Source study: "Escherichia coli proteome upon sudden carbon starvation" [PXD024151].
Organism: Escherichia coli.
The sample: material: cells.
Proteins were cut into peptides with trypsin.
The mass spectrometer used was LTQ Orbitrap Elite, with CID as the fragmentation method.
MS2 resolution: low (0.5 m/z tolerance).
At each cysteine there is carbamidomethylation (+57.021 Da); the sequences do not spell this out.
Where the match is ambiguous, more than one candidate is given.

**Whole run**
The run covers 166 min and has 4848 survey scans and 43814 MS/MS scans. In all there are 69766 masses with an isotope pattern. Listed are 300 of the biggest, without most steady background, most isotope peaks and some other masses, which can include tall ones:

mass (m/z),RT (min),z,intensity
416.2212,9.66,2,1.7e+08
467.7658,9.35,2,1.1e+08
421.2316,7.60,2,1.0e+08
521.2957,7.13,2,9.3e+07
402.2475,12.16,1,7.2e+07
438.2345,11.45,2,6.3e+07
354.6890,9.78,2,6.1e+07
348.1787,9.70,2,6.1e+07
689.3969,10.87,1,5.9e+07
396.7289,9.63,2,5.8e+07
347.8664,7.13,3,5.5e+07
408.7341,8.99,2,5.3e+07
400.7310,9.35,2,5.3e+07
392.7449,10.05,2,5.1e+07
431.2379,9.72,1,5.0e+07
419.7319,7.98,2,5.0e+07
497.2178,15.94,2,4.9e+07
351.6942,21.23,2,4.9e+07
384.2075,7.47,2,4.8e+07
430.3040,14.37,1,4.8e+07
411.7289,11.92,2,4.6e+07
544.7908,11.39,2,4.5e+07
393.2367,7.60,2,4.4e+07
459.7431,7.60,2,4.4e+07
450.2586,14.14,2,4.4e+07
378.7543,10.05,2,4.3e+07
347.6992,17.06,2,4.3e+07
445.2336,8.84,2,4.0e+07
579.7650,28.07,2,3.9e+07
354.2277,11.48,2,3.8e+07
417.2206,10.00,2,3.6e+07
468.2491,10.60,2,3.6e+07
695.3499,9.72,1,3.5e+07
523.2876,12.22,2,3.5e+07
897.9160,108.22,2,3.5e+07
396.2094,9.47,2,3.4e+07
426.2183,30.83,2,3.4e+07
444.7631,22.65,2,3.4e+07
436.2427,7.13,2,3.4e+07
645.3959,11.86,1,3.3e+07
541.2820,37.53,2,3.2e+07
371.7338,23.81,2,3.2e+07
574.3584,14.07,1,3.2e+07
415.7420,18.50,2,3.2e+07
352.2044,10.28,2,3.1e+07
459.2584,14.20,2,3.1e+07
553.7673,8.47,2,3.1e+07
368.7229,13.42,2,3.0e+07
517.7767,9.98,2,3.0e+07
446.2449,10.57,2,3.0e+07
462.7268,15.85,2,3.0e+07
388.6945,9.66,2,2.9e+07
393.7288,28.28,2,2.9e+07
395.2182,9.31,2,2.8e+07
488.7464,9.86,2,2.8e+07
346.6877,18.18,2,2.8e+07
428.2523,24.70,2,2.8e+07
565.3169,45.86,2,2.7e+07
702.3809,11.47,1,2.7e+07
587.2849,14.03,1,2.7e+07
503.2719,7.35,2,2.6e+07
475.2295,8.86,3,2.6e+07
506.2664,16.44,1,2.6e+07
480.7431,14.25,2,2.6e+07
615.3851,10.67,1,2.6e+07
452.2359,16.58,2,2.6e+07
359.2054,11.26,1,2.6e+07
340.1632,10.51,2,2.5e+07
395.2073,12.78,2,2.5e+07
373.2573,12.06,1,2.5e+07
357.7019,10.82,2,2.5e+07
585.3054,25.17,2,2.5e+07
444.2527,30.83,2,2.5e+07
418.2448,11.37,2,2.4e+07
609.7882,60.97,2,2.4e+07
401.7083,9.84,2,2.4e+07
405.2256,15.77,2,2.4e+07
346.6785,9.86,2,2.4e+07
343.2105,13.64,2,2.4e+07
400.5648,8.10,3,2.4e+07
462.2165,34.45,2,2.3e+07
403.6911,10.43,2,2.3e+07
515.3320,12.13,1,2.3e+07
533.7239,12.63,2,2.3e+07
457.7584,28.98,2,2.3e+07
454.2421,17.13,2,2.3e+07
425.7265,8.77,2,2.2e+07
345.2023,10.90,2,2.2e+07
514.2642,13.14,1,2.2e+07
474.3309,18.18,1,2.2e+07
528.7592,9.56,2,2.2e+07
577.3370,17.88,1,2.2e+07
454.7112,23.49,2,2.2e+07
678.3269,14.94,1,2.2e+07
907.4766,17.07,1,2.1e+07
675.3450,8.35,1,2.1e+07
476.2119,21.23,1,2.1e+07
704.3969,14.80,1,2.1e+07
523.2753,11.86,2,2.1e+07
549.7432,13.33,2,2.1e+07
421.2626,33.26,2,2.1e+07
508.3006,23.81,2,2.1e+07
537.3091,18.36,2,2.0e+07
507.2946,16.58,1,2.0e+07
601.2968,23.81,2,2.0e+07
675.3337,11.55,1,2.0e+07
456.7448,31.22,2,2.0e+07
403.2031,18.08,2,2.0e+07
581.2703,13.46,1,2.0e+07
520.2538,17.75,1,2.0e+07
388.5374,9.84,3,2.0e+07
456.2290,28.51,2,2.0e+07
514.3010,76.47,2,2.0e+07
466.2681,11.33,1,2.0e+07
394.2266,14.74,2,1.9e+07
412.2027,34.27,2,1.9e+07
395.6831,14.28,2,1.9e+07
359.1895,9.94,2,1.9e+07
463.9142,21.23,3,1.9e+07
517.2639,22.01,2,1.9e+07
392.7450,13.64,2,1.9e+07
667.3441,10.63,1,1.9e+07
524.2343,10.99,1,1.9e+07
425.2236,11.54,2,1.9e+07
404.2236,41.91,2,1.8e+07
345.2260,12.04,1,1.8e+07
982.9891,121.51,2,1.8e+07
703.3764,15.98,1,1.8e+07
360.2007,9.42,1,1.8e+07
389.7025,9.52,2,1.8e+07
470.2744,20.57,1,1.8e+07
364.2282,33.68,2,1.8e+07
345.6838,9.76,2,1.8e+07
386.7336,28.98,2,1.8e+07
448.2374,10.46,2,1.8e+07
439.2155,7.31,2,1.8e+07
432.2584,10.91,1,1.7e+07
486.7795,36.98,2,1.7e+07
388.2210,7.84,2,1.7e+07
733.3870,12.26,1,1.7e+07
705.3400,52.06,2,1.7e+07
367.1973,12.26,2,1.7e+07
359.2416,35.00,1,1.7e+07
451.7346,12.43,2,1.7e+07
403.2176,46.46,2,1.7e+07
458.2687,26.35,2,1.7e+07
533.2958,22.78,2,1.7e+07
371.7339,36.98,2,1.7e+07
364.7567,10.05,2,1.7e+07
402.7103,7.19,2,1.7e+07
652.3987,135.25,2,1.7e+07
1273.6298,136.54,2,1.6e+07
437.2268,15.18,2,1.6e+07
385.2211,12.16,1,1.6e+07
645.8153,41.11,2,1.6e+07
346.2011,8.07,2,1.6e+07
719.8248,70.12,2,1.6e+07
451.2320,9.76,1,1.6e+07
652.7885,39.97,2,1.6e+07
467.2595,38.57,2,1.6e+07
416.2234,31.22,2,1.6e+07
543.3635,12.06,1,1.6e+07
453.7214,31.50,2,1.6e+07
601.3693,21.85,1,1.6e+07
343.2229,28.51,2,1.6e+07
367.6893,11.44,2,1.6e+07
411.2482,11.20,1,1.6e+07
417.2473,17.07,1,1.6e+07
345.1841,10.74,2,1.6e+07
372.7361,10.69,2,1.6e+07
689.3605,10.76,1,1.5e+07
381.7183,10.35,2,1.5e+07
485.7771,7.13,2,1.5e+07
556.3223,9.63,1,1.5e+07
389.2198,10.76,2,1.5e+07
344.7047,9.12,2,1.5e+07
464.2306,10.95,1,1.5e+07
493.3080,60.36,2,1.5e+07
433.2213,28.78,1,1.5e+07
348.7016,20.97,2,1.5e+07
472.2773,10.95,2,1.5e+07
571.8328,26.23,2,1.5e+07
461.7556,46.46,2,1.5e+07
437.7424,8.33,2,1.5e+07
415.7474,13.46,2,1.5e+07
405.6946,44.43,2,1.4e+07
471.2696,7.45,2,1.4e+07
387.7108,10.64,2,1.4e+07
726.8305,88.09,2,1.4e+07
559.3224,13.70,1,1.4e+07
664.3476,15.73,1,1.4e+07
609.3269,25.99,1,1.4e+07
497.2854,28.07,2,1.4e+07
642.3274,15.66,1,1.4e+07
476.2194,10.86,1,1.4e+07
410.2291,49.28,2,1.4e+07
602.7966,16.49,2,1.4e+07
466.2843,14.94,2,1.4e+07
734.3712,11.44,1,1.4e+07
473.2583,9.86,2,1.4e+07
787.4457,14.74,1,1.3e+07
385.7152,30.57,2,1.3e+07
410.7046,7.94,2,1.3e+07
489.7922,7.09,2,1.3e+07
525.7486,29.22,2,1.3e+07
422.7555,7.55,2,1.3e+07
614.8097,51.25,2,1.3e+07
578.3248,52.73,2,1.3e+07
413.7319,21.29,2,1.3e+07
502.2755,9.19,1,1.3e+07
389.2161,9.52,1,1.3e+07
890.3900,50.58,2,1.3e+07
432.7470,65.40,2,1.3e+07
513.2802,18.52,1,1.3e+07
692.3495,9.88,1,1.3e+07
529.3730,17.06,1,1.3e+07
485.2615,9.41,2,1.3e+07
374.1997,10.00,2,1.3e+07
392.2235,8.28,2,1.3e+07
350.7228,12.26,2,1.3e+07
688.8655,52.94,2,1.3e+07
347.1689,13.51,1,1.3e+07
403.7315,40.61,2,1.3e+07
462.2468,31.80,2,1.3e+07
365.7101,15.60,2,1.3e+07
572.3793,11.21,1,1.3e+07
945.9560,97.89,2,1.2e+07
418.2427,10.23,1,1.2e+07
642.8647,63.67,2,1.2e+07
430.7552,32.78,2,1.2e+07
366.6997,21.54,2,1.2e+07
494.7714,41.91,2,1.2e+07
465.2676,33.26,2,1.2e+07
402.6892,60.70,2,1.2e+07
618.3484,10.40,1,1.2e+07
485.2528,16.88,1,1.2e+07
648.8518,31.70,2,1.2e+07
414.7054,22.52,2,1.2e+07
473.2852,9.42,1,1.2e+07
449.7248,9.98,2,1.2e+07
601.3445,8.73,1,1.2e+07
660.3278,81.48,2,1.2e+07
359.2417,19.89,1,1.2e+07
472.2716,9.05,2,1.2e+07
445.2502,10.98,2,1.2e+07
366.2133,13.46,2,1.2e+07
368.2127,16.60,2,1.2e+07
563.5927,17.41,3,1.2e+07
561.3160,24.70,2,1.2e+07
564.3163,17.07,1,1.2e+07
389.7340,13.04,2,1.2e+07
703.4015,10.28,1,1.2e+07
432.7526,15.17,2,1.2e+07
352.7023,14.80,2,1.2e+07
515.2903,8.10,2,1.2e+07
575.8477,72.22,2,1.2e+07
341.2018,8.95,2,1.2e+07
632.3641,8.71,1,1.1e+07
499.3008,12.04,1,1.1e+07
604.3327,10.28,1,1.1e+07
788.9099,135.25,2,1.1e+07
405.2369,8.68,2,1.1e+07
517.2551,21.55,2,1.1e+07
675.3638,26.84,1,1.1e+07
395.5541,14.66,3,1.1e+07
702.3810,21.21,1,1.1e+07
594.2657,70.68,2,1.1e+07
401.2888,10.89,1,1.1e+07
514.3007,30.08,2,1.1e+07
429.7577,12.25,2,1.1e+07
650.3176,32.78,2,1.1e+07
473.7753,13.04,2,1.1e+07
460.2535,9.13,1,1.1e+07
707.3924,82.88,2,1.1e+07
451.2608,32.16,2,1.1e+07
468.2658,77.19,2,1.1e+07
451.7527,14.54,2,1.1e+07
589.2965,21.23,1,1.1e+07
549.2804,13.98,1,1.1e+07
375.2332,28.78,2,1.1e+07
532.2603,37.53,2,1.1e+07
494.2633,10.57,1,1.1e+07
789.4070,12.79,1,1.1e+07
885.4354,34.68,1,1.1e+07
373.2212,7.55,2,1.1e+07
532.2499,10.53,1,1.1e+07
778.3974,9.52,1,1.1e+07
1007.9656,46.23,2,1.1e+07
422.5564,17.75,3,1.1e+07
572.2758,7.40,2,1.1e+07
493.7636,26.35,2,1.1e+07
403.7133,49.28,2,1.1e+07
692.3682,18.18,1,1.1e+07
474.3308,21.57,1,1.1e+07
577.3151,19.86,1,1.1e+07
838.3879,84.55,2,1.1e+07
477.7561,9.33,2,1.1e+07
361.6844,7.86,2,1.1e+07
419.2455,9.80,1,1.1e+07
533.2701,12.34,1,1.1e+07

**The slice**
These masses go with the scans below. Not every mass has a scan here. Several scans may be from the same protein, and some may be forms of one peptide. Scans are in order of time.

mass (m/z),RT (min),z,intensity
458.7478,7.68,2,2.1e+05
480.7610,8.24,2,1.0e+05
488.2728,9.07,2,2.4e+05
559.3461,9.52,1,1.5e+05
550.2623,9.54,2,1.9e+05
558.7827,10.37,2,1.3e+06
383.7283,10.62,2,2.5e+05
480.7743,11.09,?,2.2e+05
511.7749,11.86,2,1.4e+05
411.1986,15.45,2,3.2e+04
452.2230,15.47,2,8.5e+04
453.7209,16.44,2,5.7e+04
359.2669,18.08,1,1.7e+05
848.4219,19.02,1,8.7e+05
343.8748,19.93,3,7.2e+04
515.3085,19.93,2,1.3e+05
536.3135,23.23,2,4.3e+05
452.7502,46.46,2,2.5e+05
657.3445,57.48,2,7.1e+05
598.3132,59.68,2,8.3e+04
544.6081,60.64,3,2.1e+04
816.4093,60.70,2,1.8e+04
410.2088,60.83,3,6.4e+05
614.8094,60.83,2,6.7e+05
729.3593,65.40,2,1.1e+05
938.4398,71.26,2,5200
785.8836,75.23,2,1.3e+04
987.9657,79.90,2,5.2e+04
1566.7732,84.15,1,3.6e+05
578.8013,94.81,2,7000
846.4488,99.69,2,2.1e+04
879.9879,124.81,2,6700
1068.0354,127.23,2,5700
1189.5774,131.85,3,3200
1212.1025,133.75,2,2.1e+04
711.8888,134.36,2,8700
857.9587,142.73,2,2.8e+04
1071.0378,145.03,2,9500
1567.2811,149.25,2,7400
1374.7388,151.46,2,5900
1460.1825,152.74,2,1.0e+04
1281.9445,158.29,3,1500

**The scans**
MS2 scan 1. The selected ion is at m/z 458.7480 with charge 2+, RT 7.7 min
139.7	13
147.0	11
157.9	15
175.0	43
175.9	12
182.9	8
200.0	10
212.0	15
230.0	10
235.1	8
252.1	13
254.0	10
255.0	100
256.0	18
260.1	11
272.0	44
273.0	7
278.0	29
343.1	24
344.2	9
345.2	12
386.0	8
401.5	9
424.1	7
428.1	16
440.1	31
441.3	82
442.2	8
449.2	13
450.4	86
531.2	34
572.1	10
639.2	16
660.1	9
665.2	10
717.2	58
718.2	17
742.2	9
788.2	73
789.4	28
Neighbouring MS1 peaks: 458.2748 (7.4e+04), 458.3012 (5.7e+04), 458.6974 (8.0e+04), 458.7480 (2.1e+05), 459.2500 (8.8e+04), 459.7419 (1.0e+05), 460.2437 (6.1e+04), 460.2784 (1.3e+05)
Peaks accounted for: 175.0 y_1 +R; 345.2 y_3 +AV; 531.2 y_5 +GE; 660.1 y_6 +E; 717.2 y_7 +G; 788.2 y_8 +A; 200.0 b_2 +KA; 386.0 b_4 +GE; 572.1 b_6 +GE; 742.2 b_8 +AV; 157.9 y_1-NH3; 182.9 b_2-NH3; 718.2 y_7 isotope; 789.4 y_8 isotope
Plausible peptides:
1. KAGEGEAVR (confidence 99%)

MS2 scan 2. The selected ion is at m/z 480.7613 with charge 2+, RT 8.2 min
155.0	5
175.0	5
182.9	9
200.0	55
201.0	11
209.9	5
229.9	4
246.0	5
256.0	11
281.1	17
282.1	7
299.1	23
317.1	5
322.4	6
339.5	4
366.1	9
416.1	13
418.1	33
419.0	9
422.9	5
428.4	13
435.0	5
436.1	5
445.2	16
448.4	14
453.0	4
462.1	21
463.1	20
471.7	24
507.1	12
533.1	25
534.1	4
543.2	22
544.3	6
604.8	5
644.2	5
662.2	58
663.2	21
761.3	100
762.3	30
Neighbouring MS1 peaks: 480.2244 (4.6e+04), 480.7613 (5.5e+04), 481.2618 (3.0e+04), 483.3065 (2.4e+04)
Peaks accounted for: 175.0 y_1 +R; 246.0 y_2 +A; 317.1 y_3 +A; 418.1 y_4 +T; 533.1 y_5 +D; 662.2 y_6 +E; 761.3 y_7 +V; 445.2 y_8(2+) +K; 200.0 b_2 +AK; 299.1 b_3 +V; 543.2 b_5 +ED; 436.1 y_8-H2O(2+); 182.9 b_2-NH3; 281.1 b_3-H2O; 471.7 p-H2O(2+); 419.0 y_4 isotope; 534.1 y_5 isotope; 544.3 b_5 isotope; 663.2 y_6 isotope; 762.3 y_7 isotope
Plausible peptides:
1. AKVEDTAAR (confidence 99%)

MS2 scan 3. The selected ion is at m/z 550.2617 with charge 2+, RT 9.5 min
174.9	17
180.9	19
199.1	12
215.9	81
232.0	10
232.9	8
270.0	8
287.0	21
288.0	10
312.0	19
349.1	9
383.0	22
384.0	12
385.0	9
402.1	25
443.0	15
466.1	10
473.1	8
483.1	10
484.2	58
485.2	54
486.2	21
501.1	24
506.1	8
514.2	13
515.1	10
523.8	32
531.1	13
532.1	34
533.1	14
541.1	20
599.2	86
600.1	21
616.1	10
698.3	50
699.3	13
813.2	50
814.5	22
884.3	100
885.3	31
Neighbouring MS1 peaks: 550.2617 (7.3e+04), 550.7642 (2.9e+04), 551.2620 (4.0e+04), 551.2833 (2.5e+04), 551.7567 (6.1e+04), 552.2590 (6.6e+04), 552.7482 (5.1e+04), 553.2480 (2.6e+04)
Peaks accounted for: 174.9 y_1 +R; 312.0 y_2 +H; 383.0 y_3 +A; 484.2 y_4 +T; 599.2 y_5 +D; 698.3 y_6 +V; 813.2 y_7 +D; 884.3 y_8 +A; 215.9 b_2 +SQ; 287.0 b_3 +A; 402.1 b_4 +D; 501.1 b_5 +V; 616.1 b_6 +D; 466.1 y_4-H2O; 199.1 b_2-NH3; 270.0 b_3-NH3; 483.1 b_5-H2O; 473.1 a_5; 541.1 p-H2O(2+); 600.1 y_5 isotope; 699.3 y_6 isotope; 885.3 y_8 isotope
Plausible peptides:
1. SQADVDTAHR (confidence 99%)

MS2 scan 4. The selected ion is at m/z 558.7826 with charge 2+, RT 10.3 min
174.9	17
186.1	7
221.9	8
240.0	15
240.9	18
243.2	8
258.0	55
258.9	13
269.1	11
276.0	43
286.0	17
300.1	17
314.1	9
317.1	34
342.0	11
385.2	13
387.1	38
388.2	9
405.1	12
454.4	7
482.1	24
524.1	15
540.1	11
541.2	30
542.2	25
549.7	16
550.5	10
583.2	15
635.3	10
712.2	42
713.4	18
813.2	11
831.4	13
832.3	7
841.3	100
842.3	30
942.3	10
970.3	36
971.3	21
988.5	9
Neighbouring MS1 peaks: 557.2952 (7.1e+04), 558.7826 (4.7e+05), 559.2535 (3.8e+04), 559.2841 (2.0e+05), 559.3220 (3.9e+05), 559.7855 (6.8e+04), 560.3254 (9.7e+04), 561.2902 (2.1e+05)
Peaks accounted for: 276.0 y_2 +EK; 405.1 y_3 +E; 635.3 y_5 +TE; 831.4 y_7 +PV; 286.0 b_2 +RE; 482.1 b_4 +PV; 583.2 b_5 +T; 712.2 b_6 +E; 841.3 b_7 +E; 970.3 b_8 +E; 387.1 y_3-H2O; 813.2 y_7-H2O; 269.1 b_2-NH3; 258.0 a_2; 942.3 y_8-H2O or a_8; 549.7 p-H2O(2+); 388.2 y_3-H2O isotope; 713.4 b_6 isotope; 832.3 y_7 isotope; 842.3 b_7 isotope; 971.3 b_8 isotope
Plausible peptides:
1. REPVTEEEK (confidence 99%)

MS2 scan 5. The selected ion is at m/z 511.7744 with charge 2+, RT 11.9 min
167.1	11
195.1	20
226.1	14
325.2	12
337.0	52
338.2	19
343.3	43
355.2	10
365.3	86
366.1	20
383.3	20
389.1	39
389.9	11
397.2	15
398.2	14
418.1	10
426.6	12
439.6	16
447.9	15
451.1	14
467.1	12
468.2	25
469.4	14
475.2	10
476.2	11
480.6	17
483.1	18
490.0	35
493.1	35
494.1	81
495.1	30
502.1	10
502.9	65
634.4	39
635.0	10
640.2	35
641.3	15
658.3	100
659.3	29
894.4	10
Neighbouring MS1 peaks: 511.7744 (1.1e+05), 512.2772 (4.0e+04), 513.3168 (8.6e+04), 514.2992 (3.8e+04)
Peaks accounted for: 389.1 y_3 +KNK; 658.3 y_6 +PGD; 365.3 b_4; 634.4 b_7 +PGD; 502.9 p-H2O(2+); 366.1 b_4 isotope; 659.3 y_6 isotope
Plausible peptides:
1. GIGHPGDKNK (confidence 99%)

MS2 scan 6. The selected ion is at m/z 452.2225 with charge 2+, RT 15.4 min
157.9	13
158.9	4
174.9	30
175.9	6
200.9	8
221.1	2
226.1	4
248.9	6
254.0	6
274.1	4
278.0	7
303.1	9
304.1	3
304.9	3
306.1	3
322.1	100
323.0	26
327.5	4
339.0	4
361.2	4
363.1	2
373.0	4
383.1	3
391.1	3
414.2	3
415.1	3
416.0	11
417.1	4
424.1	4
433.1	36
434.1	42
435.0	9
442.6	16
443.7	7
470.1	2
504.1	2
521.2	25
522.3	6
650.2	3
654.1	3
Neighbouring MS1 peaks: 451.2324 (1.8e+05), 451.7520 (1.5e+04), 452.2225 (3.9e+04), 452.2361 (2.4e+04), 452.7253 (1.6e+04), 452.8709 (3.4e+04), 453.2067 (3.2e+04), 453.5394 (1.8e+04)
Peaks accounted for: 174.9 y_1 +R; 303.1 y_2 +K; 434.1 y_3 +M; 521.2 y_4 +S; 650.2 y_5 +E; 254.0 b_3 +[Gln->pyro-Glu]-QAA; 383.1 b_4 +E; 470.1 b_5 +S; 157.9 y_1-NH3; 416.0 y_3-H2O; 504.1 y_4-NH3; 435.0 y_3 isotope; 522.3 y_4 isotope
Plausible peptides:
1. [Gln->pyro-Glu]-QAAESMKR (confidence 98%)

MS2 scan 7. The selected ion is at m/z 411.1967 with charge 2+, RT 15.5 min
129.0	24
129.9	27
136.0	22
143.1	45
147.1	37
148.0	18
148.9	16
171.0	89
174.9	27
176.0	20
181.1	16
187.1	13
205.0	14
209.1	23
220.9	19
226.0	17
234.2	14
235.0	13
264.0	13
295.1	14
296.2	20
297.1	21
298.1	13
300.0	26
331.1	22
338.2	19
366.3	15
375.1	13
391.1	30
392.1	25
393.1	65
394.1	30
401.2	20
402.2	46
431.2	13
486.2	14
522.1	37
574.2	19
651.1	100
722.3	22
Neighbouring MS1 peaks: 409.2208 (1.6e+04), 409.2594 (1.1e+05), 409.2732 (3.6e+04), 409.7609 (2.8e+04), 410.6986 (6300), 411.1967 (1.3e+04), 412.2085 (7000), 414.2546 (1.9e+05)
Peaks accounted for: 174.9 y_1 +R; 391.1 y_3 +SE; 522.1 y_4 +M; 651.1 y_5 +E; 722.3 y_6 +A; 171.0 b_2 +VA; 300.0 b_3 +E; 431.2 b_4 +M; 143.1 a_2; 402.2 p-H2O(2+)
Plausible peptides:
1. VAEMSER (confidence 99%)

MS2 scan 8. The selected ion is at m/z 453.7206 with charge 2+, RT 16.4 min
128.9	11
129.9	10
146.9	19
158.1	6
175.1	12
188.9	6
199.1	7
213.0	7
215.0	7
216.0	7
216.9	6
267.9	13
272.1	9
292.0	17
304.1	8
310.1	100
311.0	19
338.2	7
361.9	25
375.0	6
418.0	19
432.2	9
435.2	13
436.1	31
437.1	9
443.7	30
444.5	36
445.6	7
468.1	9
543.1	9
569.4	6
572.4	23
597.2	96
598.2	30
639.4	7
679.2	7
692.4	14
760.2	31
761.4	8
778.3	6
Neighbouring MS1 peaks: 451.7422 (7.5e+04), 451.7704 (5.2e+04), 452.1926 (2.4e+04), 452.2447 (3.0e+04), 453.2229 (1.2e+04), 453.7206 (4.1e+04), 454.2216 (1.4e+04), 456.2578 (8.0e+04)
Peaks accounted for: 146.9 y_1 +K; 310.1 y_2 +Y; 267.9 b_2 +[Gln->pyro-Glu]-QR; 468.1 b_4 +EA; 597.2 b_5 +E; 760.2 b_6 +Y; 128.9 y_1-H2O; 292.0 y_2-H2O; 778.3 y_6-NH3; 444.5 p-H2O(2+); 598.2 b_5 isotope; 761.4 b_6 isotope
Plausible peptides:
1. [Gln->pyro-Glu]-QREAEYK (confidence 95%)

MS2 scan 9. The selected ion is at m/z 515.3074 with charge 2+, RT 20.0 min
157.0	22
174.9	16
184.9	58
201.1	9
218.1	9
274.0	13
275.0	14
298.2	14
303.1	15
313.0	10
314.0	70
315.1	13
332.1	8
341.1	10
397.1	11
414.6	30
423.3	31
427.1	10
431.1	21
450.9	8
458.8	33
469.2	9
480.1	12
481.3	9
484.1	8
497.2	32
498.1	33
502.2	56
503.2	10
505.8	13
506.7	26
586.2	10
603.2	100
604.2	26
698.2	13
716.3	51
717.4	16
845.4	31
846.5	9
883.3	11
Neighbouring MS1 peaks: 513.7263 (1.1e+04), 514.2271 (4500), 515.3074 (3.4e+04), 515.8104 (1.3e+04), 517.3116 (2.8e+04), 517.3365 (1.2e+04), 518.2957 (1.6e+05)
Peaks accounted for: 303.1 y_2 +RK; 431.1 y_3 +Q; 502.2 y_4 +A; 603.2 y_5 +T; 716.3 y_6 +L; 845.4 y_7 +E; 423.3 y_7(2+); 458.8 y_8(2+) +A; 184.9 b_2 +IA; 314.0 b_3 +E; 427.1 b_4 +L; 883.3 b_8; 586.2 y_5-NH3; 157.0 a_2; 503.2 y_4 isotope; 604.2 y_5 isotope; 717.4 y_6 isotope; 846.5 y_7 isotope
Plausible peptides:
1. IAELTAQRK (confidence 99%)

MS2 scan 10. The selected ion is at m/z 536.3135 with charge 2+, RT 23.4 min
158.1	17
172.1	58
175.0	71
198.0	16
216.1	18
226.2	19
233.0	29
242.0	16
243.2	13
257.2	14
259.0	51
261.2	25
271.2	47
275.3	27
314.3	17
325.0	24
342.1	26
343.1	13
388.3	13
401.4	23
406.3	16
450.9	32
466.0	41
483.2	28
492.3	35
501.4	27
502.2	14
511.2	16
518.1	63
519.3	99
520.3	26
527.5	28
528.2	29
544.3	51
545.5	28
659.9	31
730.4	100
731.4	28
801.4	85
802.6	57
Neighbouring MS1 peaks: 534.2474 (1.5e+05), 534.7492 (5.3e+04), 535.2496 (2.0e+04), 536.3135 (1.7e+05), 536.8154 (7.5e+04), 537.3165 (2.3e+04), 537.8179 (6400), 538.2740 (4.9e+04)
Peaks accounted for: none
Plausible peptides: unassigned

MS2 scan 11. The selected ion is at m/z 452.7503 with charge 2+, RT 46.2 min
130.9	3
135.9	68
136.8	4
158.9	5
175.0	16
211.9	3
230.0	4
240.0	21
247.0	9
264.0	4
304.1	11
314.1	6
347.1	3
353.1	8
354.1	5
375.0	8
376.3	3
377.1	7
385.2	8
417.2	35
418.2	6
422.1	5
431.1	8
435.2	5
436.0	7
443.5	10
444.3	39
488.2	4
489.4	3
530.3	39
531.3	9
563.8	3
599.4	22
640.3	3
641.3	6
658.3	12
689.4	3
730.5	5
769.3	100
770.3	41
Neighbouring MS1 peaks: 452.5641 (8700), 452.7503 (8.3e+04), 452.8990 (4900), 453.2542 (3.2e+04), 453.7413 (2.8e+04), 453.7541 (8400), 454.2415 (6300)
Peaks accounted for: 175.0 y_1 +R; 304.1 y_2 +E; 417.2 y_3 +L; 530.3 y_4 +L; 658.3 y_5 +K; 247.0 b_2 +MD; 375.0 b_3 +K; 488.2 b_4 +L; 640.3 y_5-H2O; 641.3 y_5-NH3; 230.0 b_2-NH3; 347.1 a_3; 443.5 p-H2O(2+); 418.2 y_3 isotope; 531.3 y_4 isotope
Plausible peptides:
1. MDKLLER (confidence 99%)

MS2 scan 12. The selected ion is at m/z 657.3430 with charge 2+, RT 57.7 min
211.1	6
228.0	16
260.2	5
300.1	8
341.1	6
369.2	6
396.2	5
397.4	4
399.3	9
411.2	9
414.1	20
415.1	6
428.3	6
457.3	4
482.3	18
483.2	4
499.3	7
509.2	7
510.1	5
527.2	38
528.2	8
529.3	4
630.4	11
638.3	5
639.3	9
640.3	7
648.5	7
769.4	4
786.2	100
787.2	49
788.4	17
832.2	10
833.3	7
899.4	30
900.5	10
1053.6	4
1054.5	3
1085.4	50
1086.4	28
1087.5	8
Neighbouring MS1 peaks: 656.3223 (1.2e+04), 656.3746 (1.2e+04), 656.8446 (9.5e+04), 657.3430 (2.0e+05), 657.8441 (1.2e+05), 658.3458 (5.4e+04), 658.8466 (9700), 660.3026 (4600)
Peaks accounted for: 787.2 y_7; 1086.4 y_10 +GEI; 228.0 b_2 +RA; 414.1 b_4 +GE; 527.2 b_5 +I; 769.4 y_7-H2O; 211.1 b_2-NH3; 509.2 b_5-H2O; 499.3 a_5; 415.1 b_4 isotope; 528.2 b_5 isotope; 788.4 y_7 isotope; 1087.5 y_10 isotope
Plausible peptides:
1. RAGEITAMAHTR (confidence 60%)
2. VQGEIPENADLK at M+1 (confidence 20%)
3. something else (confidence 20%)
Another sequence also explains some of the peaks.

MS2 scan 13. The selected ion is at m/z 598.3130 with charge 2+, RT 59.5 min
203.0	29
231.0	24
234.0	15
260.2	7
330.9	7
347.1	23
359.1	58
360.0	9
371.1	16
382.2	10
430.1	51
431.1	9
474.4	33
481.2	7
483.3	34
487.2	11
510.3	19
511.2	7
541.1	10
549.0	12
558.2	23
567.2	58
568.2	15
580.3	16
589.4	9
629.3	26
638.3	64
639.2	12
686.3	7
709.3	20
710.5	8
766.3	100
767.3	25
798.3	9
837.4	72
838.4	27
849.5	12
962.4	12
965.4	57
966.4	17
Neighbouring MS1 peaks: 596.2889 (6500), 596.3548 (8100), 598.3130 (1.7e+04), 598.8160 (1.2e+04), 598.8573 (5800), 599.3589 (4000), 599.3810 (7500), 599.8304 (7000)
Peaks accounted for: 234.0 y_2 +SK; 347.1 y_3 +L; 510.3 y_4 +Y; 567.2 y_5 +G; 638.3 y_6 +A; 709.3 y_7 +A; 766.3 y_8 +G; 837.4 y_9 +A; 965.4 y_10 +Q; 483.3 y_10(2+); 231.0 b_2 +VM; 359.1 b_3 +Q; 430.1 b_4 +A; 487.2 b_5 +G; 558.2 b_6 +A; 629.3 b_7 +A; 686.3 b_8 +G; 962.4 b_10 +YL; 541.1 b_6-NH3; 203.0 a_2; 589.4 p-H2O(2+); 360.0 b_3 isotope; 431.1 b_4 isotope; 511.2 y_4 isotope; 568.2 y_5 isotope; 639.2 y_6 isotope; 710.5 y_7 isotope; 767.3 y_8 isotope; 838.4 y_9 isotope; 966.4 y_10 isotope
Plausible peptides:
1. VMQAGAAGYLSK (confidence 99%)

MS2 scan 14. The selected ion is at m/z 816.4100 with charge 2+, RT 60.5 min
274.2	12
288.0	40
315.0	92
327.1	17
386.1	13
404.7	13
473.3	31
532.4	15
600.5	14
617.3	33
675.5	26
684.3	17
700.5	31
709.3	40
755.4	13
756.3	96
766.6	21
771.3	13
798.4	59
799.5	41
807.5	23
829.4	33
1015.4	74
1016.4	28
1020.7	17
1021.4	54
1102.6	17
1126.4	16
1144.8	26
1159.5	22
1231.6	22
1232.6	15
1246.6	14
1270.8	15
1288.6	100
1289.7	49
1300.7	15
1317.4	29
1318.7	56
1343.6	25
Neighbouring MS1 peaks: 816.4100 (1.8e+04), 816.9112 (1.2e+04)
Peaks accounted for: 315.0 y_3 +PAK; 386.1 y_4 +A; 473.3 y_5 +S; 700.5 y_7 +NL; 829.4 y_8 +E; 1015.4 y_9 +W; 1144.8 y_10 +E; 1231.6 y_11 +S; 1288.6 y_12 +G; 709.3 y_13(2+) +K; 617.3 b_6; 1159.5 b_10; 1246.6 b_11 +S; 1317.4 b_12 +A; 327.1 b_3-NH3; 807.5 p-H2O(2+); 1016.4 y_9 isotope; 1232.6 y_11 isotope; 1289.7 y_12 isotope
Plausible peptides:
1. TNKGSEWENLSAPAK (confidence 99%)

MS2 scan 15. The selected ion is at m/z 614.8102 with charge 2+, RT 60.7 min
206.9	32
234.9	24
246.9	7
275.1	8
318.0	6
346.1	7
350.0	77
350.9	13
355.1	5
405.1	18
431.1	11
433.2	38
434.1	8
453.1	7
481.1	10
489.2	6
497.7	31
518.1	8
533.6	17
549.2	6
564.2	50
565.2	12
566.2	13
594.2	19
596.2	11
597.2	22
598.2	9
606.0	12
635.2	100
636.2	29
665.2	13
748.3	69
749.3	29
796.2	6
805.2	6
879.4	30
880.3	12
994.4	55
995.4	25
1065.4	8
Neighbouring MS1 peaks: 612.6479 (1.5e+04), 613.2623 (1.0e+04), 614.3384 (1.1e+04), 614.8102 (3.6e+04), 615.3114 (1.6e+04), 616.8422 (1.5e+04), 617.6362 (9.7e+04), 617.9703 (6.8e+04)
Peaks accounted for: 275.1 y_2 +KK; 346.1 y_3 +A; 433.2 y_4 +S; 564.2 y_5 +M; 635.2 y_6 +A; 318.0 y_6(2+); 748.3 y_7 +L; 879.4 y_8 +M; 994.4 y_9 +D; 497.7 y_9(2+); 1065.4 y_10 +A; 234.9 b_2 +YA; 350.0 b_3 +D; 481.1 b_4 +M; 594.2 b_5 +L; 665.2 b_6 +A; 796.2 b_7 +M; 206.9 a_2; 453.1 a_4; 566.2 a_5; 606.0 p-H2O(2+); 350.9 b_3 isotope; 434.1 y_4 isotope; 565.2 y_5 isotope; 636.2 y_6 isotope; 749.3 y_7 isotope; 880.3 y_8 isotope; 995.4 y_9 isotope
Plausible peptides:
1. YADMLAMSAKK (confidence 99%)

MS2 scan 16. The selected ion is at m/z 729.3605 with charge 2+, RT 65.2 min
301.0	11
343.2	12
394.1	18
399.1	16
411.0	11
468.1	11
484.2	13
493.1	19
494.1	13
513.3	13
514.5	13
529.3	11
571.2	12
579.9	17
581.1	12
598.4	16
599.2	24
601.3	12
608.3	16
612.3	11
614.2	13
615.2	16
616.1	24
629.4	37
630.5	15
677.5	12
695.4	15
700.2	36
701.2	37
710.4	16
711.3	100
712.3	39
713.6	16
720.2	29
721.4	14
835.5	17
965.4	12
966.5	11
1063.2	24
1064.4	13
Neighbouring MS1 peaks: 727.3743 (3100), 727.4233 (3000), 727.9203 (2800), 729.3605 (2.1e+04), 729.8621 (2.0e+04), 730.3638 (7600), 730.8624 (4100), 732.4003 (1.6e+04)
Peaks accounted for: 394.1 y_3 +CSK; 493.1 y_4 +V; 608.3 y_5 +D; 835.5 y_7 +NL; 1063.2 y_9 +DL; 629.4 y_11(2+) +GH; 965.4 b_9
Plausible peptides:
1. TVGHDLNLDVCSK (confidence 99%)

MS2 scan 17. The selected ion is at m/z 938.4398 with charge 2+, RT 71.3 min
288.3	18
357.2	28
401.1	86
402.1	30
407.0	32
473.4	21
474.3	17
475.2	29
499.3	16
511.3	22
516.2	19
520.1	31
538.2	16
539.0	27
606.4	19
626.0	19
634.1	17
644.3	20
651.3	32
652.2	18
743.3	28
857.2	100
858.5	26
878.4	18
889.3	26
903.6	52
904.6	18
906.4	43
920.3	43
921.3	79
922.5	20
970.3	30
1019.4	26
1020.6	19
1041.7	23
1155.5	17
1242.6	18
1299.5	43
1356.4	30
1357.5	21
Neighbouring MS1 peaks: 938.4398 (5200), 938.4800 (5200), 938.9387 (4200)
Peaks accounted for: 511.3 y_4; 626.0 y_5 +D; 857.2 y_7 +CA; 970.3 y_8 +I; 1155.5 y_10 +NA; 1242.6 y_11 +S; 1299.5 y_12 +G; 1356.4 y_13 +G; 743.3 y_15(2+) +GA; 520.1 b_5; 634.1 b_7 +GG; 906.4 b_10 +SNA; 1019.4 b_11 +I; 889.3 b_10-NH3; 606.4 a_7; 878.4 a_10; 1020.6 b_11 isotope; 1357.5 y_13 isotope
Plausible peptides:
1. DLYGAGGSNAICADVQHK (confidence 99%)

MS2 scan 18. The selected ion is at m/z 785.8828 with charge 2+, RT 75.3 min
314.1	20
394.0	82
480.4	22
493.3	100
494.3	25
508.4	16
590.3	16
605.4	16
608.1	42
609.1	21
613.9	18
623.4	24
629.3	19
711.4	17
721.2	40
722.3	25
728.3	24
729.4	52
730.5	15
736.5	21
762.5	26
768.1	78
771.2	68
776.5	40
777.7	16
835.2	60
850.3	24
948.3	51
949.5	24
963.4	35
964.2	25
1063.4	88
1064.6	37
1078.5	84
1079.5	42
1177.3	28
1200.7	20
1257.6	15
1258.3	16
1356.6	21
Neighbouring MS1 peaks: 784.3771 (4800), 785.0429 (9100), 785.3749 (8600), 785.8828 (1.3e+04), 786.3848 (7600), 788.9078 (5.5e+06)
Against scan 16, this peptide measures about 113.04 Da heavier. Shared peaks include scan 16's y_3, y_4, y_5, y_7, y_9 and y_11(2+). Moved by the same mass: that scan's b_9 to 1078.5 (b_10 here).
Peaks accounted for: 394.0 y_3 +CSK; 493.3 y_4 +V; 608.1 y_5 +D; 721.2 y_6 +L; 835.2 y_7 +N; 948.3 y_8 +L; 1063.4 y_9 +D; 1200.7 y_10 +H; 1257.6 y_11 +G; 629.3 y_11(2+); 1356.6 y_12 +V; 729.4 y_13(2+) +T; 314.1 b_3 +[Delta:H(2)C(2)]-STV; 623.4 b_6 +GHD; 850.3 b_8 +LN; 963.4 b_9 +L; 1078.5 b_10 +D; 1177.3 b_11 +V; 776.5 p-H2O(2+); 494.3 y_4 isotope; 609.1 y_5 isotope; 949.5 y_8 isotope; 964.2 b_9 isotope; 1079.5 b_10 isotope
Plausible peptides:
1. [Delta:H(2)C(2)]-STVGHDLNLDVCSK (confidence 90%)

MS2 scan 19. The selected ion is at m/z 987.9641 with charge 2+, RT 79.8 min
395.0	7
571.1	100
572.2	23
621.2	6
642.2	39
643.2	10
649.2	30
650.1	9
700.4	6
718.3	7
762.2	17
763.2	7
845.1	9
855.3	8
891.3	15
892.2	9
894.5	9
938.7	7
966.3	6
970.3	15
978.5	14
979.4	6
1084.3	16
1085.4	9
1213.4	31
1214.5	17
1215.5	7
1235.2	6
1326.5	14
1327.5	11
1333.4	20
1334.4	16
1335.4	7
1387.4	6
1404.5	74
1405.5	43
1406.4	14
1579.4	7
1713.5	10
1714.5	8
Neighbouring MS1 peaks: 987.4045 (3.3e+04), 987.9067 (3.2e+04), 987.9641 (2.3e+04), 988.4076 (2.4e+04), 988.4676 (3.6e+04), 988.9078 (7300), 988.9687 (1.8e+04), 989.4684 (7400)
Peaks accounted for: 571.1 y_5; 642.2 y_6 +A; 855.3 y_8 +NV; 1084.3 y_10 +TQ; 1213.4 y_11 +E; 1326.5 y_12 +I; 649.2 b_6; 762.2 b_7 +I; 891.3 b_8 +E; 1333.4 b_12; 1404.5 b_13 +A; 1713.5 b_16 +PPD; 966.3 y_9-NH3; 1387.4 b_13-NH3; 621.2 a_6; 572.2 y_5 isotope; 643.2 y_6 isotope; 650.1 b_6 isotope; 763.2 b_7 isotope; 892.2 b_8 isotope; 1085.4 y_10 isotope; 1214.5 y_11 isotope; 1327.5 y_12 isotope; 1334.4 b_12 isotope; 1405.5 b_13 isotope; 1714.5 b_16 isotope
Plausible peptides:
1. [Gln->pyro-Glu]-QGDDLHIETQNVAPPDSR (confidence 90%)

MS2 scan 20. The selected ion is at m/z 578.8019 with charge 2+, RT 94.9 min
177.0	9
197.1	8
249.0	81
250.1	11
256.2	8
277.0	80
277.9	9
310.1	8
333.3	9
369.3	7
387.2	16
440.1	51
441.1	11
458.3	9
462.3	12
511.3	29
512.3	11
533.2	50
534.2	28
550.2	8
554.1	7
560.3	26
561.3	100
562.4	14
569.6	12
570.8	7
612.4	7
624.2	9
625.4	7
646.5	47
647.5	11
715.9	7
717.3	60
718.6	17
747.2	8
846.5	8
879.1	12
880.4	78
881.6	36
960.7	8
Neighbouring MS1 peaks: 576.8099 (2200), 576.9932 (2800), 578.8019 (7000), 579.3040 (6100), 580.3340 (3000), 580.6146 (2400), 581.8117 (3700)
Peaks accounted for: 333.3 y_3 +SVK; 462.3 y_4 +E; 533.2 y_5 +A; 646.5 y_6 +L; 717.3 y_7 +A; 880.4 y_8 +Y; 277.0 b_2 +[Delta:H(2)C(2)]-SY; 440.1 b_3 +Y; 511.3 b_4 +A; 624.2 b_5 +L; 249.0 a_2; 569.6 p-H2O(2+); 441.1 b_3 isotope; 512.3 b_4 isotope; 647.5 y_6 isotope; 881.6 y_8 isotope
Plausible peptides:
1. [Delta:H(2)C(2)]-SYYALAESVK (confidence 60%)
2. something else (confidence 40%)

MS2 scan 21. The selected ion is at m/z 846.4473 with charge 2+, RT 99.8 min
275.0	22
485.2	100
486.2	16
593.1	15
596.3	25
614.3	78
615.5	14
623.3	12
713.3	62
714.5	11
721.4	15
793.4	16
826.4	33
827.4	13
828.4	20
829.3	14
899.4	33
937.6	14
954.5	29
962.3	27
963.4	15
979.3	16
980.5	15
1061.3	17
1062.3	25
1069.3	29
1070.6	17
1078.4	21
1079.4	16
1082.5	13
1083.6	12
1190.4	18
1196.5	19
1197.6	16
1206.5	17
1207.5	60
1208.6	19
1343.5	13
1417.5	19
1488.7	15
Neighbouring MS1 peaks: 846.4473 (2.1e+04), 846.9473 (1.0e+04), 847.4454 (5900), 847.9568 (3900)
Peaks accounted for: 275.0 y_3 +AGK; 485.2 y_5 +PI; 614.3 y_6 +E; 713.3 y_7 +V; 826.4 y_8 +I; 954.5 y_9 +Q; 1082.5 y_10 +Q; 1196.5 y_11 +N; 1343.5 y_12 +F; 979.3 b_9; 1078.4 b_10 +V; 1207.5 b_11 +E; 1417.5 b_13 +PI; 1488.7 b_14 +A; 596.3 y_6-H2O; 593.1 b_6-NH3; 962.3 b_9-NH3; 1061.3 b_10-NH3; 1190.4 b_11-NH3; 486.2 y_5 isotope; 827.4 y_8 isotope; 963.4 b_9-NH3 isotope; 1079.4 b_10 isotope; 1197.6 y_11 isotope; 1208.6 b_11 isotope
Plausible peptides:
1. AGGYFNQQIVEPIAGK (confidence 99%)

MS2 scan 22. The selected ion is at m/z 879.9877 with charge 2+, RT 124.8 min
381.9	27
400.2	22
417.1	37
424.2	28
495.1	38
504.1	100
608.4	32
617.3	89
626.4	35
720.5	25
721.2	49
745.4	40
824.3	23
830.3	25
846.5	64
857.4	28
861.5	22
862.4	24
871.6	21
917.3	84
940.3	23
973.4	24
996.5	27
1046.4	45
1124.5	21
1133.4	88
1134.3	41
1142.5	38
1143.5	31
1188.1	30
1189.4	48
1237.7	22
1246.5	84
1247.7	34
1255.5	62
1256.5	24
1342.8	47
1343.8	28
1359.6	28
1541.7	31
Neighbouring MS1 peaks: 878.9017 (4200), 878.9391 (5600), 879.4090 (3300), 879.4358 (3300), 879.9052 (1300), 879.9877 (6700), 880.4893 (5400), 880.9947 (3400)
Peaks accounted for: 417.1 y_4; 504.1 y_5 +S; 617.3 y_6 +I; 745.4 y_7 +Q; 846.5 y_8 +T; 917.3 y_9 +A; 1046.4 y_10 +E; 1133.4 y_11 +S; 1246.5 y_12 +I; 1359.6 y_13 +I; 400.2 b_5; 626.4 b_7 +II; 1142.5 b_12; 1255.5 b_13 +I; 1541.7 b_16 +SAQ; 495.1 b_6-H2O; 824.3 b_9-H2O; 996.5 b_11-H2O; 1124.5 b_12-H2O; 1134.3 y_11 isotope; 1143.5 b_12 isotope; 1247.7 y_12 isotope; 1256.5 b_13 isotope
Plausible peptides:
1. ASAGLIISEATQISAQAK (confidence 99%)

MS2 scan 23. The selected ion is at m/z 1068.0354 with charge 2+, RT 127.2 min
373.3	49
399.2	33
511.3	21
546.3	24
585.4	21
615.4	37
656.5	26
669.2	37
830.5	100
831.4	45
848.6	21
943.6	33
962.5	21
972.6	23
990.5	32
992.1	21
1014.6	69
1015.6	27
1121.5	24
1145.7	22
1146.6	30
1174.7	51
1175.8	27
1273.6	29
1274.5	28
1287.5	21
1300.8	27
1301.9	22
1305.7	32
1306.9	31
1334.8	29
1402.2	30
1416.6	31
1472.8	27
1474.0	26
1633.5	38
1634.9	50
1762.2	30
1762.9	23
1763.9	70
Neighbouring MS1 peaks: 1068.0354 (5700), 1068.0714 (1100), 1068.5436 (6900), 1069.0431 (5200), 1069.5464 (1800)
Peaks accounted for: 373.3 y_3 +PEK; 615.4 y_5 +IE; 830.5 y_7 +SQ; 943.6 y_8 +L; 1014.6 y_9 +A; 1145.7 y_10 +M; 1273.6 y_11 +Q; 1472.8 y_13 +AQ; 990.5 b_9; 1121.5 b_10 +M; 1305.7 b_12 +AL; 1762.9 b_16; 972.6 b_9-H2O; 962.5 a_9; 831.4 y_7 isotope; 1015.6 y_9 isotope; 1274.5 y_11 isotope; 1306.9 b_12 isotope
Plausible peptides:
1. YIASDIAQQMALSQIEPEK (confidence 90%)

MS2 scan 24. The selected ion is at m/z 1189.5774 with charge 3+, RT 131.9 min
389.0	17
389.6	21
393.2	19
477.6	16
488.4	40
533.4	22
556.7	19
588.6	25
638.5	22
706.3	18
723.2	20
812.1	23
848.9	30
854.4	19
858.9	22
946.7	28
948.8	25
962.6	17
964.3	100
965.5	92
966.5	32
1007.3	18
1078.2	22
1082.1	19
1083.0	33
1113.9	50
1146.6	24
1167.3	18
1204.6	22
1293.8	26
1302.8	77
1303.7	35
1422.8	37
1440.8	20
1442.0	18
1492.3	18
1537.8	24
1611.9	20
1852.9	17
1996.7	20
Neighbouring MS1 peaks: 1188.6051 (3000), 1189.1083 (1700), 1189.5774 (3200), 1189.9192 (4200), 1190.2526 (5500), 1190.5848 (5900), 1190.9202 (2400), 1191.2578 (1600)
Peaks accounted for: none
Plausible peptides: not identified

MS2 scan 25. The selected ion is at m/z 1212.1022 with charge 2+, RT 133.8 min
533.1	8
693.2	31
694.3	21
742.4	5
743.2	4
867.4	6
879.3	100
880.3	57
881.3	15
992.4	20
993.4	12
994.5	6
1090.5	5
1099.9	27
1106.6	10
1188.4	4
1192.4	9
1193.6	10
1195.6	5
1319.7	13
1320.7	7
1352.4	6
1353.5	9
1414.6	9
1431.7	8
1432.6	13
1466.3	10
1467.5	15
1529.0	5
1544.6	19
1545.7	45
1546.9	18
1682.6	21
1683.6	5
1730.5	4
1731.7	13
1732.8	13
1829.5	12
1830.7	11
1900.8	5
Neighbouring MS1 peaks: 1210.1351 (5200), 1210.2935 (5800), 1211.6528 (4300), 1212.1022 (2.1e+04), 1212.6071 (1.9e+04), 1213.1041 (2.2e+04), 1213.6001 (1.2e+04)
Peaks accounted for: 533.1 y_4; 693.2 y_5 +C; 879.3 y_6 +W; 992.4 y_7 +I; 1192.4 y_9 +SL; 1352.4 y_10 +C; 742.4 b_7; 1431.7 b_13; 1544.6 b_14 +I; 1414.6 b_13-NH3; 880.3 y_6 isotope; 993.4 y_7 isotope
Plausible peptides:
1. IIPVTAFSQNCSLIWCEQTR (confidence 90%)

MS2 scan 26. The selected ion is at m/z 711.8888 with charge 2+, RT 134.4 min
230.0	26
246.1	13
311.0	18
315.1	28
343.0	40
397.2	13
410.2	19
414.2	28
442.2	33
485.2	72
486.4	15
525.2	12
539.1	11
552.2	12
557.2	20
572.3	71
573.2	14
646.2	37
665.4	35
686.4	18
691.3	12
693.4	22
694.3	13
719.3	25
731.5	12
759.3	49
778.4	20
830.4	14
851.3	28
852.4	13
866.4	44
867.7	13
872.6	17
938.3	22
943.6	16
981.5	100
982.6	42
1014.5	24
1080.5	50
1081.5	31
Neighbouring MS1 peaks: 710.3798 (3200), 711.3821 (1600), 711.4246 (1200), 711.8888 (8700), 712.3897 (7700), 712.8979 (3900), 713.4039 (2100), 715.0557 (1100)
Peaks accounted for: 485.2 y_5; 572.3 y_6 +S; 719.3 y_7 +F; 866.4 y_8 +F; 981.5 y_9 +D; 1080.5 y_10 +V; 230.0 b_3 +TGA; 343.0 b_4 +I; 442.2 b_5 +V; 557.2 b_6 +D; 851.3 b_8 +FF; 938.3 b_9 +S; 539.1 b_6-H2O; 315.1 a_4; 414.2 a_5; 573.2 y_6 isotope; 852.4 b_8 isotope; 982.6 y_9 isotope; 1081.5 y_10 isotope
Plausible peptides:
1. TGAIVDFFSPGALK (confidence 99%)

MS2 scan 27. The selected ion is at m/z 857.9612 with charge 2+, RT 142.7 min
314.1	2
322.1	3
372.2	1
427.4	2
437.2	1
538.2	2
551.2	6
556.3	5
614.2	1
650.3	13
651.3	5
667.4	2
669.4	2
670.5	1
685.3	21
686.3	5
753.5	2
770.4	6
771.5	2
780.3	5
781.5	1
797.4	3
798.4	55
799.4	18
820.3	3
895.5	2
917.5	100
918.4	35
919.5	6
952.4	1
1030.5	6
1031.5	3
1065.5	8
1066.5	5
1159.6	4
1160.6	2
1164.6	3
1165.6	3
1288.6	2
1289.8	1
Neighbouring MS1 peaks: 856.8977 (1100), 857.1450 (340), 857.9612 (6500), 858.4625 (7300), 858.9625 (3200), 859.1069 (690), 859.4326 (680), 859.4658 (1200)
Peaks accounted for: 322.1 y_2 +FR; 437.2 y_3 +D; 551.2 y_4 +N; 650.3 y_5 +V; 820.3 y_7 +GI; 917.5 y_8 +P; 1030.5 y_9 +I; 1159.6 y_10 +E; 314.1 b_3 +ALE; 556.3 b_5 +LE; 685.3 b_6 +E; 798.4 b_7 +I; 895.5 b_8 +P; 952.4 b_9 +G; 1065.5 b_10 +I; 1164.6 b_11 +V; 538.2 b_5-H2O; 667.4 b_6-H2O; 780.3 b_7-H2O; 770.4 a_7; 651.3 y_5 isotope; 686.3 b_6 isotope; 799.4 b_7 isotope; 918.4 y_8 isotope; 1031.5 y_9 isotope; 1066.5 b_10 isotope; 1160.6 y_10 isotope; 1165.6 b_11 isotope
Plausible peptides:
1. ALELEEIPGIVNDFR (confidence 99%)

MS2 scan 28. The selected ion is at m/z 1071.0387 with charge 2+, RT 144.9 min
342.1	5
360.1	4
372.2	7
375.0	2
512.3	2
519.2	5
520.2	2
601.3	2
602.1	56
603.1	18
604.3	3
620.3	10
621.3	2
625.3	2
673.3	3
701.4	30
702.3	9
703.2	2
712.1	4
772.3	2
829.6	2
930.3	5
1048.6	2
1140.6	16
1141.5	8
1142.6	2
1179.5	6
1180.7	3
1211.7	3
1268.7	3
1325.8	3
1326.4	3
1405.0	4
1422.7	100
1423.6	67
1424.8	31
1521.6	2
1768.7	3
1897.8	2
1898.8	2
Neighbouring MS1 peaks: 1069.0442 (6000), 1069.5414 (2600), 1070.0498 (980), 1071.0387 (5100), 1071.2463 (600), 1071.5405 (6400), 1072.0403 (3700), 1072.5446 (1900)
Peaks accounted for: 512.3 y_4; 625.3 y_5 +L; 772.3 y_6 +F; 829.6 y_7 +G; 1140.6 y_10 +PIT; 1268.7 y_12 +GA; 1325.8 y_13 +G; 1422.7 y_14 +P; 712.1 y_14(2+); 372.2 b_3 +[Gln->pyro-Glu]-QME; 519.2 b_4 +F; 620.3 b_5 +T; 930.3 b_9; 1897.8 b_18; 602.1 b_5-H2O; 701.4 b_6-H2O; 520.2 b_4 isotope; 603.1 b_5-H2O isotope; 621.3 b_5 isotope; 1141.5 y_10 isotope; 1423.6 y_14 isotope; 1898.8 b_18 isotope
Plausible peptides:
1. [Gln->pyro-Glu]-QMEFTVPGGAPITGFLHMPK (confidence 99%)

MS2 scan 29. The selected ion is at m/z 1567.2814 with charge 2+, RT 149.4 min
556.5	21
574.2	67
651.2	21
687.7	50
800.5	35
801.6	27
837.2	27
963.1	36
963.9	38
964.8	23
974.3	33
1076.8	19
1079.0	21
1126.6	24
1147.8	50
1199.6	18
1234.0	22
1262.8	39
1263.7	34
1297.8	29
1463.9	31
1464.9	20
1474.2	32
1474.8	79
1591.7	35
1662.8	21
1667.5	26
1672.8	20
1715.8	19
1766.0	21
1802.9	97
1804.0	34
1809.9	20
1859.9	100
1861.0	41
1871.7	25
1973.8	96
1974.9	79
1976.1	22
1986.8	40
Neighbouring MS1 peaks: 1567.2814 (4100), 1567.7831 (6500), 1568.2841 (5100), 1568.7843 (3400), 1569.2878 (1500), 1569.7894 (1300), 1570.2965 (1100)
Peaks accounted for: 574.2 y_5; 800.5 y_7 +LI; 1076.8 y_9 +LY; 1147.8 y_10 +A; 1262.8 y_11 +D; 1591.7 y_14 +EEA; 1802.9 y_16 +PN; 1859.9 y_17 +G; 1973.8 y_18 +N; 1474.2 y_27(2+); 1871.7 b_18; 1986.8 b_19 +D; 1263.7 y_11 isotope; 1804.0 y_16 isotope; 1861.0 y_17 isotope; 1974.9 y_18 isotope
Plausible peptides:
1. VSPIGTFQNTDNGPNEEADALYLIEQLGK (confidence 90%)

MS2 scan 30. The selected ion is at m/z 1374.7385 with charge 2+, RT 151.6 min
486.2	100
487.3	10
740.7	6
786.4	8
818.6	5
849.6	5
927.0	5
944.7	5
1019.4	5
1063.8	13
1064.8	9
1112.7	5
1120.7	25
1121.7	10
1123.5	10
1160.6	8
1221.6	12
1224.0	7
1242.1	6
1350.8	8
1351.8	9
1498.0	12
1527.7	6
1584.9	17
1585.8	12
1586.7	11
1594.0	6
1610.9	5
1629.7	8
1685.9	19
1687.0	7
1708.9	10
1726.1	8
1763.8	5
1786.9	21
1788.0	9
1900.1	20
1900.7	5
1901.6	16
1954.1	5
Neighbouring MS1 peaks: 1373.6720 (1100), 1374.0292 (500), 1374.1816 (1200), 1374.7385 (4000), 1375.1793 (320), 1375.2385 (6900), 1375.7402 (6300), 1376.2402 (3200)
Peaks accounted for: 486.2 y_4; 1120.7 y_11; 1221.6 y_12 +T; 1350.8 y_13 +E; 1498.0 y_14 +F; 1584.9 y_15 +S; 1786.9 y_17 +TT; 1900.1 y_18 +L; 849.6 b_7; 1527.7 b_13; 1954.1 b_18; 740.7 y_14-H2O(2+); 944.7 b_8-H2O; 1610.9 b_14-H2O; 1063.8 y_10 or b_9; 1685.9 y_16 or b_15; 487.3 y_4 isotope; 1121.7 y_11 isotope; 1585.8 y_15 isotope; 1788.0 y_17 isotope
Plausible peptides:
1. YFNLPTILTTSFETGPNGPLVPELK (confidence 90%)

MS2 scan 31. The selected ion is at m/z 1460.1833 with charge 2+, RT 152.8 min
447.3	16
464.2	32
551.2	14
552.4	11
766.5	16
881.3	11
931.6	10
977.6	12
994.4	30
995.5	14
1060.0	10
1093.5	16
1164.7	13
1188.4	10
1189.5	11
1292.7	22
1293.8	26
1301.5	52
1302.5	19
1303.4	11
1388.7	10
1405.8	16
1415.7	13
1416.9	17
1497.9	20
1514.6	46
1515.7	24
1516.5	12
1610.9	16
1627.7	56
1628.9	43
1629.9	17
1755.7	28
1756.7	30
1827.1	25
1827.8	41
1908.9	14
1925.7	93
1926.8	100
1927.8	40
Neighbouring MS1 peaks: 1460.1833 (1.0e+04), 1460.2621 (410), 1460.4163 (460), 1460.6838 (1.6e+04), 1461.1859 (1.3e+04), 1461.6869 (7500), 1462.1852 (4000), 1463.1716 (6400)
Peaks accounted for: 464.2 y_4; 551.2 y_5 +S; 766.5 y_7 +NT; 881.3 y_8 +D; 994.4 y_9 +L; 1093.5 y_10 +V; 1164.7 y_11 +A; 1292.7 y_12 +Q; 1405.8 y_13 +I; 931.6 b_8; 1188.4 b_11 +EGA; 1301.5 b_12 +L; 1415.7 b_13 +N; 1514.6 b_14 +V; 1627.7 b_15 +I; 1755.7 b_16 +Q; 1827.1 b_17 +A; 1925.7 b_18 +V; 447.3 y_4-NH3; 1388.7 y_13-NH3; 1610.9 b_15-NH3; 1908.9 b_18-NH3; 995.5 y_9 isotope; 1302.5 b_12 isotope; 1515.7 b_14 isotope; 1628.9 b_15 isotope; 1756.7 b_16 isotope; 1926.8 b_18 isotope
Plausible peptides:
1. YATDDNNHEGALNVIQAVLDNTSPFNS (confidence 99%)

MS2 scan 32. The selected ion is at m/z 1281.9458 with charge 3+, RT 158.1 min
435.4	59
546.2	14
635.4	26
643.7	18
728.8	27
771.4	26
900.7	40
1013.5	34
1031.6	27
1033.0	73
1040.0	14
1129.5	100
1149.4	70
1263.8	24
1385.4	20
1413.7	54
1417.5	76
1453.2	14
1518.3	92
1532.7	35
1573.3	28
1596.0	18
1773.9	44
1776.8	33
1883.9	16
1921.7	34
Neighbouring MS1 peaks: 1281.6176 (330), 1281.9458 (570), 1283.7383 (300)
Peaks accounted for: none
Plausible peptides: unknown

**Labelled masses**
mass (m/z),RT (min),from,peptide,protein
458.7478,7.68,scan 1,KAGEGEAVR,fumA
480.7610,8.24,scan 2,AKVEDTAAR,recQ
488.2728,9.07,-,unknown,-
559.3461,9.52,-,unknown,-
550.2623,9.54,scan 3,SQADVDTAHR,yjdC
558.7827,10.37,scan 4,REPVTEEEK,maoP
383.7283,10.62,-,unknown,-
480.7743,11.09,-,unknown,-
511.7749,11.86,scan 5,GIGHPGDKNK,pth
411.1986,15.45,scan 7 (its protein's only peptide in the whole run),VAEMSER,rbbA (rests on one peptide)
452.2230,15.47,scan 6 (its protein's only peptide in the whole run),[Gln->pyro-Glu]-QAAESMKR,tatB (rests on one peptide)
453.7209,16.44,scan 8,[Gln->pyro-Glu]-QREAEYK,tnaA
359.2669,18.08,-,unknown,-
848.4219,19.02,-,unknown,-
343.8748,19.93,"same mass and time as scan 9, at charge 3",IAELTAQRK,pepT
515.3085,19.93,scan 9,IAELTAQRK,pepT
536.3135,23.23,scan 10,unknown,-
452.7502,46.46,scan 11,MDKLLER,pepT
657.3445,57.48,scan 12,RAGEITAMAHTR (uncertain),"pepP, if the peptide is right"
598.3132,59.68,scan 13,VMQAGAAGYLSK,uvrY
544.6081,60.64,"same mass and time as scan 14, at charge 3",TNKGSEWENLSAPAK,secG
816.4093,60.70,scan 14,TNKGSEWENLSAPAK,secG
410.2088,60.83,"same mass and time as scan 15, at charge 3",YADMLAMSAKK,tnaA
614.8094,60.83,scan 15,YADMLAMSAKK,tnaA
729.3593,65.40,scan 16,TVGHDLNLDVCSK,rpmE
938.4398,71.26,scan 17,DLYGAGGSNAICADVQHK,rpiR
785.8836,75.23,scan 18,[Delta:H(2)C(2)]-STVGHDLNLDVCSK,rpmE
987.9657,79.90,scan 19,[Gln->pyro-Glu]-QGDDLHIETQNVAPPDSR,yeiR
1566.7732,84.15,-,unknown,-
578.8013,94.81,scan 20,[Delta:H(2)C(2)]-SYYALAESVK (uncertain),"tnaA, if the peptide is right"
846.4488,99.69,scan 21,AGGYFNQQIVEPIAGK,smp
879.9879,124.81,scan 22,ASAGLIISEATQISAQAK,nemA
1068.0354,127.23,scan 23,YIASDIAQQMALSQIEPEK,uvrY
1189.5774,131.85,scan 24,unknown,-
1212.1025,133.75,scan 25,IIPVTAFSQNCSLIWCEQTR,gloC
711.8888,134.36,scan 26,TGAIVDFFSPGALK,rpiR
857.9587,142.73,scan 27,ALELEEIPGIVNDFR,nemA
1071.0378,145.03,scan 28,[Gln->pyro-Glu]-QMEFTVPGGAPITGFLHMPK,frsA
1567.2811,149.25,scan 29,VSPIGTFQNTDNGPNEEADALYLIEQLGK,nemA
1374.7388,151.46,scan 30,YFNLPTILTTSFETGPNGPLVPELK,ycaC
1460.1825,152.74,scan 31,YATDDNNHEGALNVIQAVLDNTSPFNS,ybiV
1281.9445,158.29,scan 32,unknown,-

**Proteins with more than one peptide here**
- Scans 8 and 15: 2 peptides of Tryptophanase (tnaA, P0A853). These scans cover residues 240-246 and 260-270 of its 471 residues. Scan 20 may belong here too.
- Scans 9 and 11: 2 peptides of Peptidase T (pepT, P65804). These scans cover residues 1-7 and 400-408 of its 408 residues.
- Scans 13 and 23: 2 peptides of Response regulator UvrY (uvrY, P66798). These scans cover residues 93-104 and 124-142 of its 218 residues.
- Scans 16 and 18: 2 peptides of Large ribosomal subunit protein bL31 (rpmE, P0A7N0). These scans cover residues 26-39 of its 70 residues.
- Scans 17 and 26: 2 peptides of HTH-type transcriptional regulator RpiR (rpiR, P0ACS7). These scans cover residues 145-162 and 283-296 of its 296 residues.
- Scans 22, 27 and 29: 3 peptides of N-ethylmaleimide reductase (nemA, P77258). These scans cover residues 50-67, 151-165 and 235-263 of its 365 residues.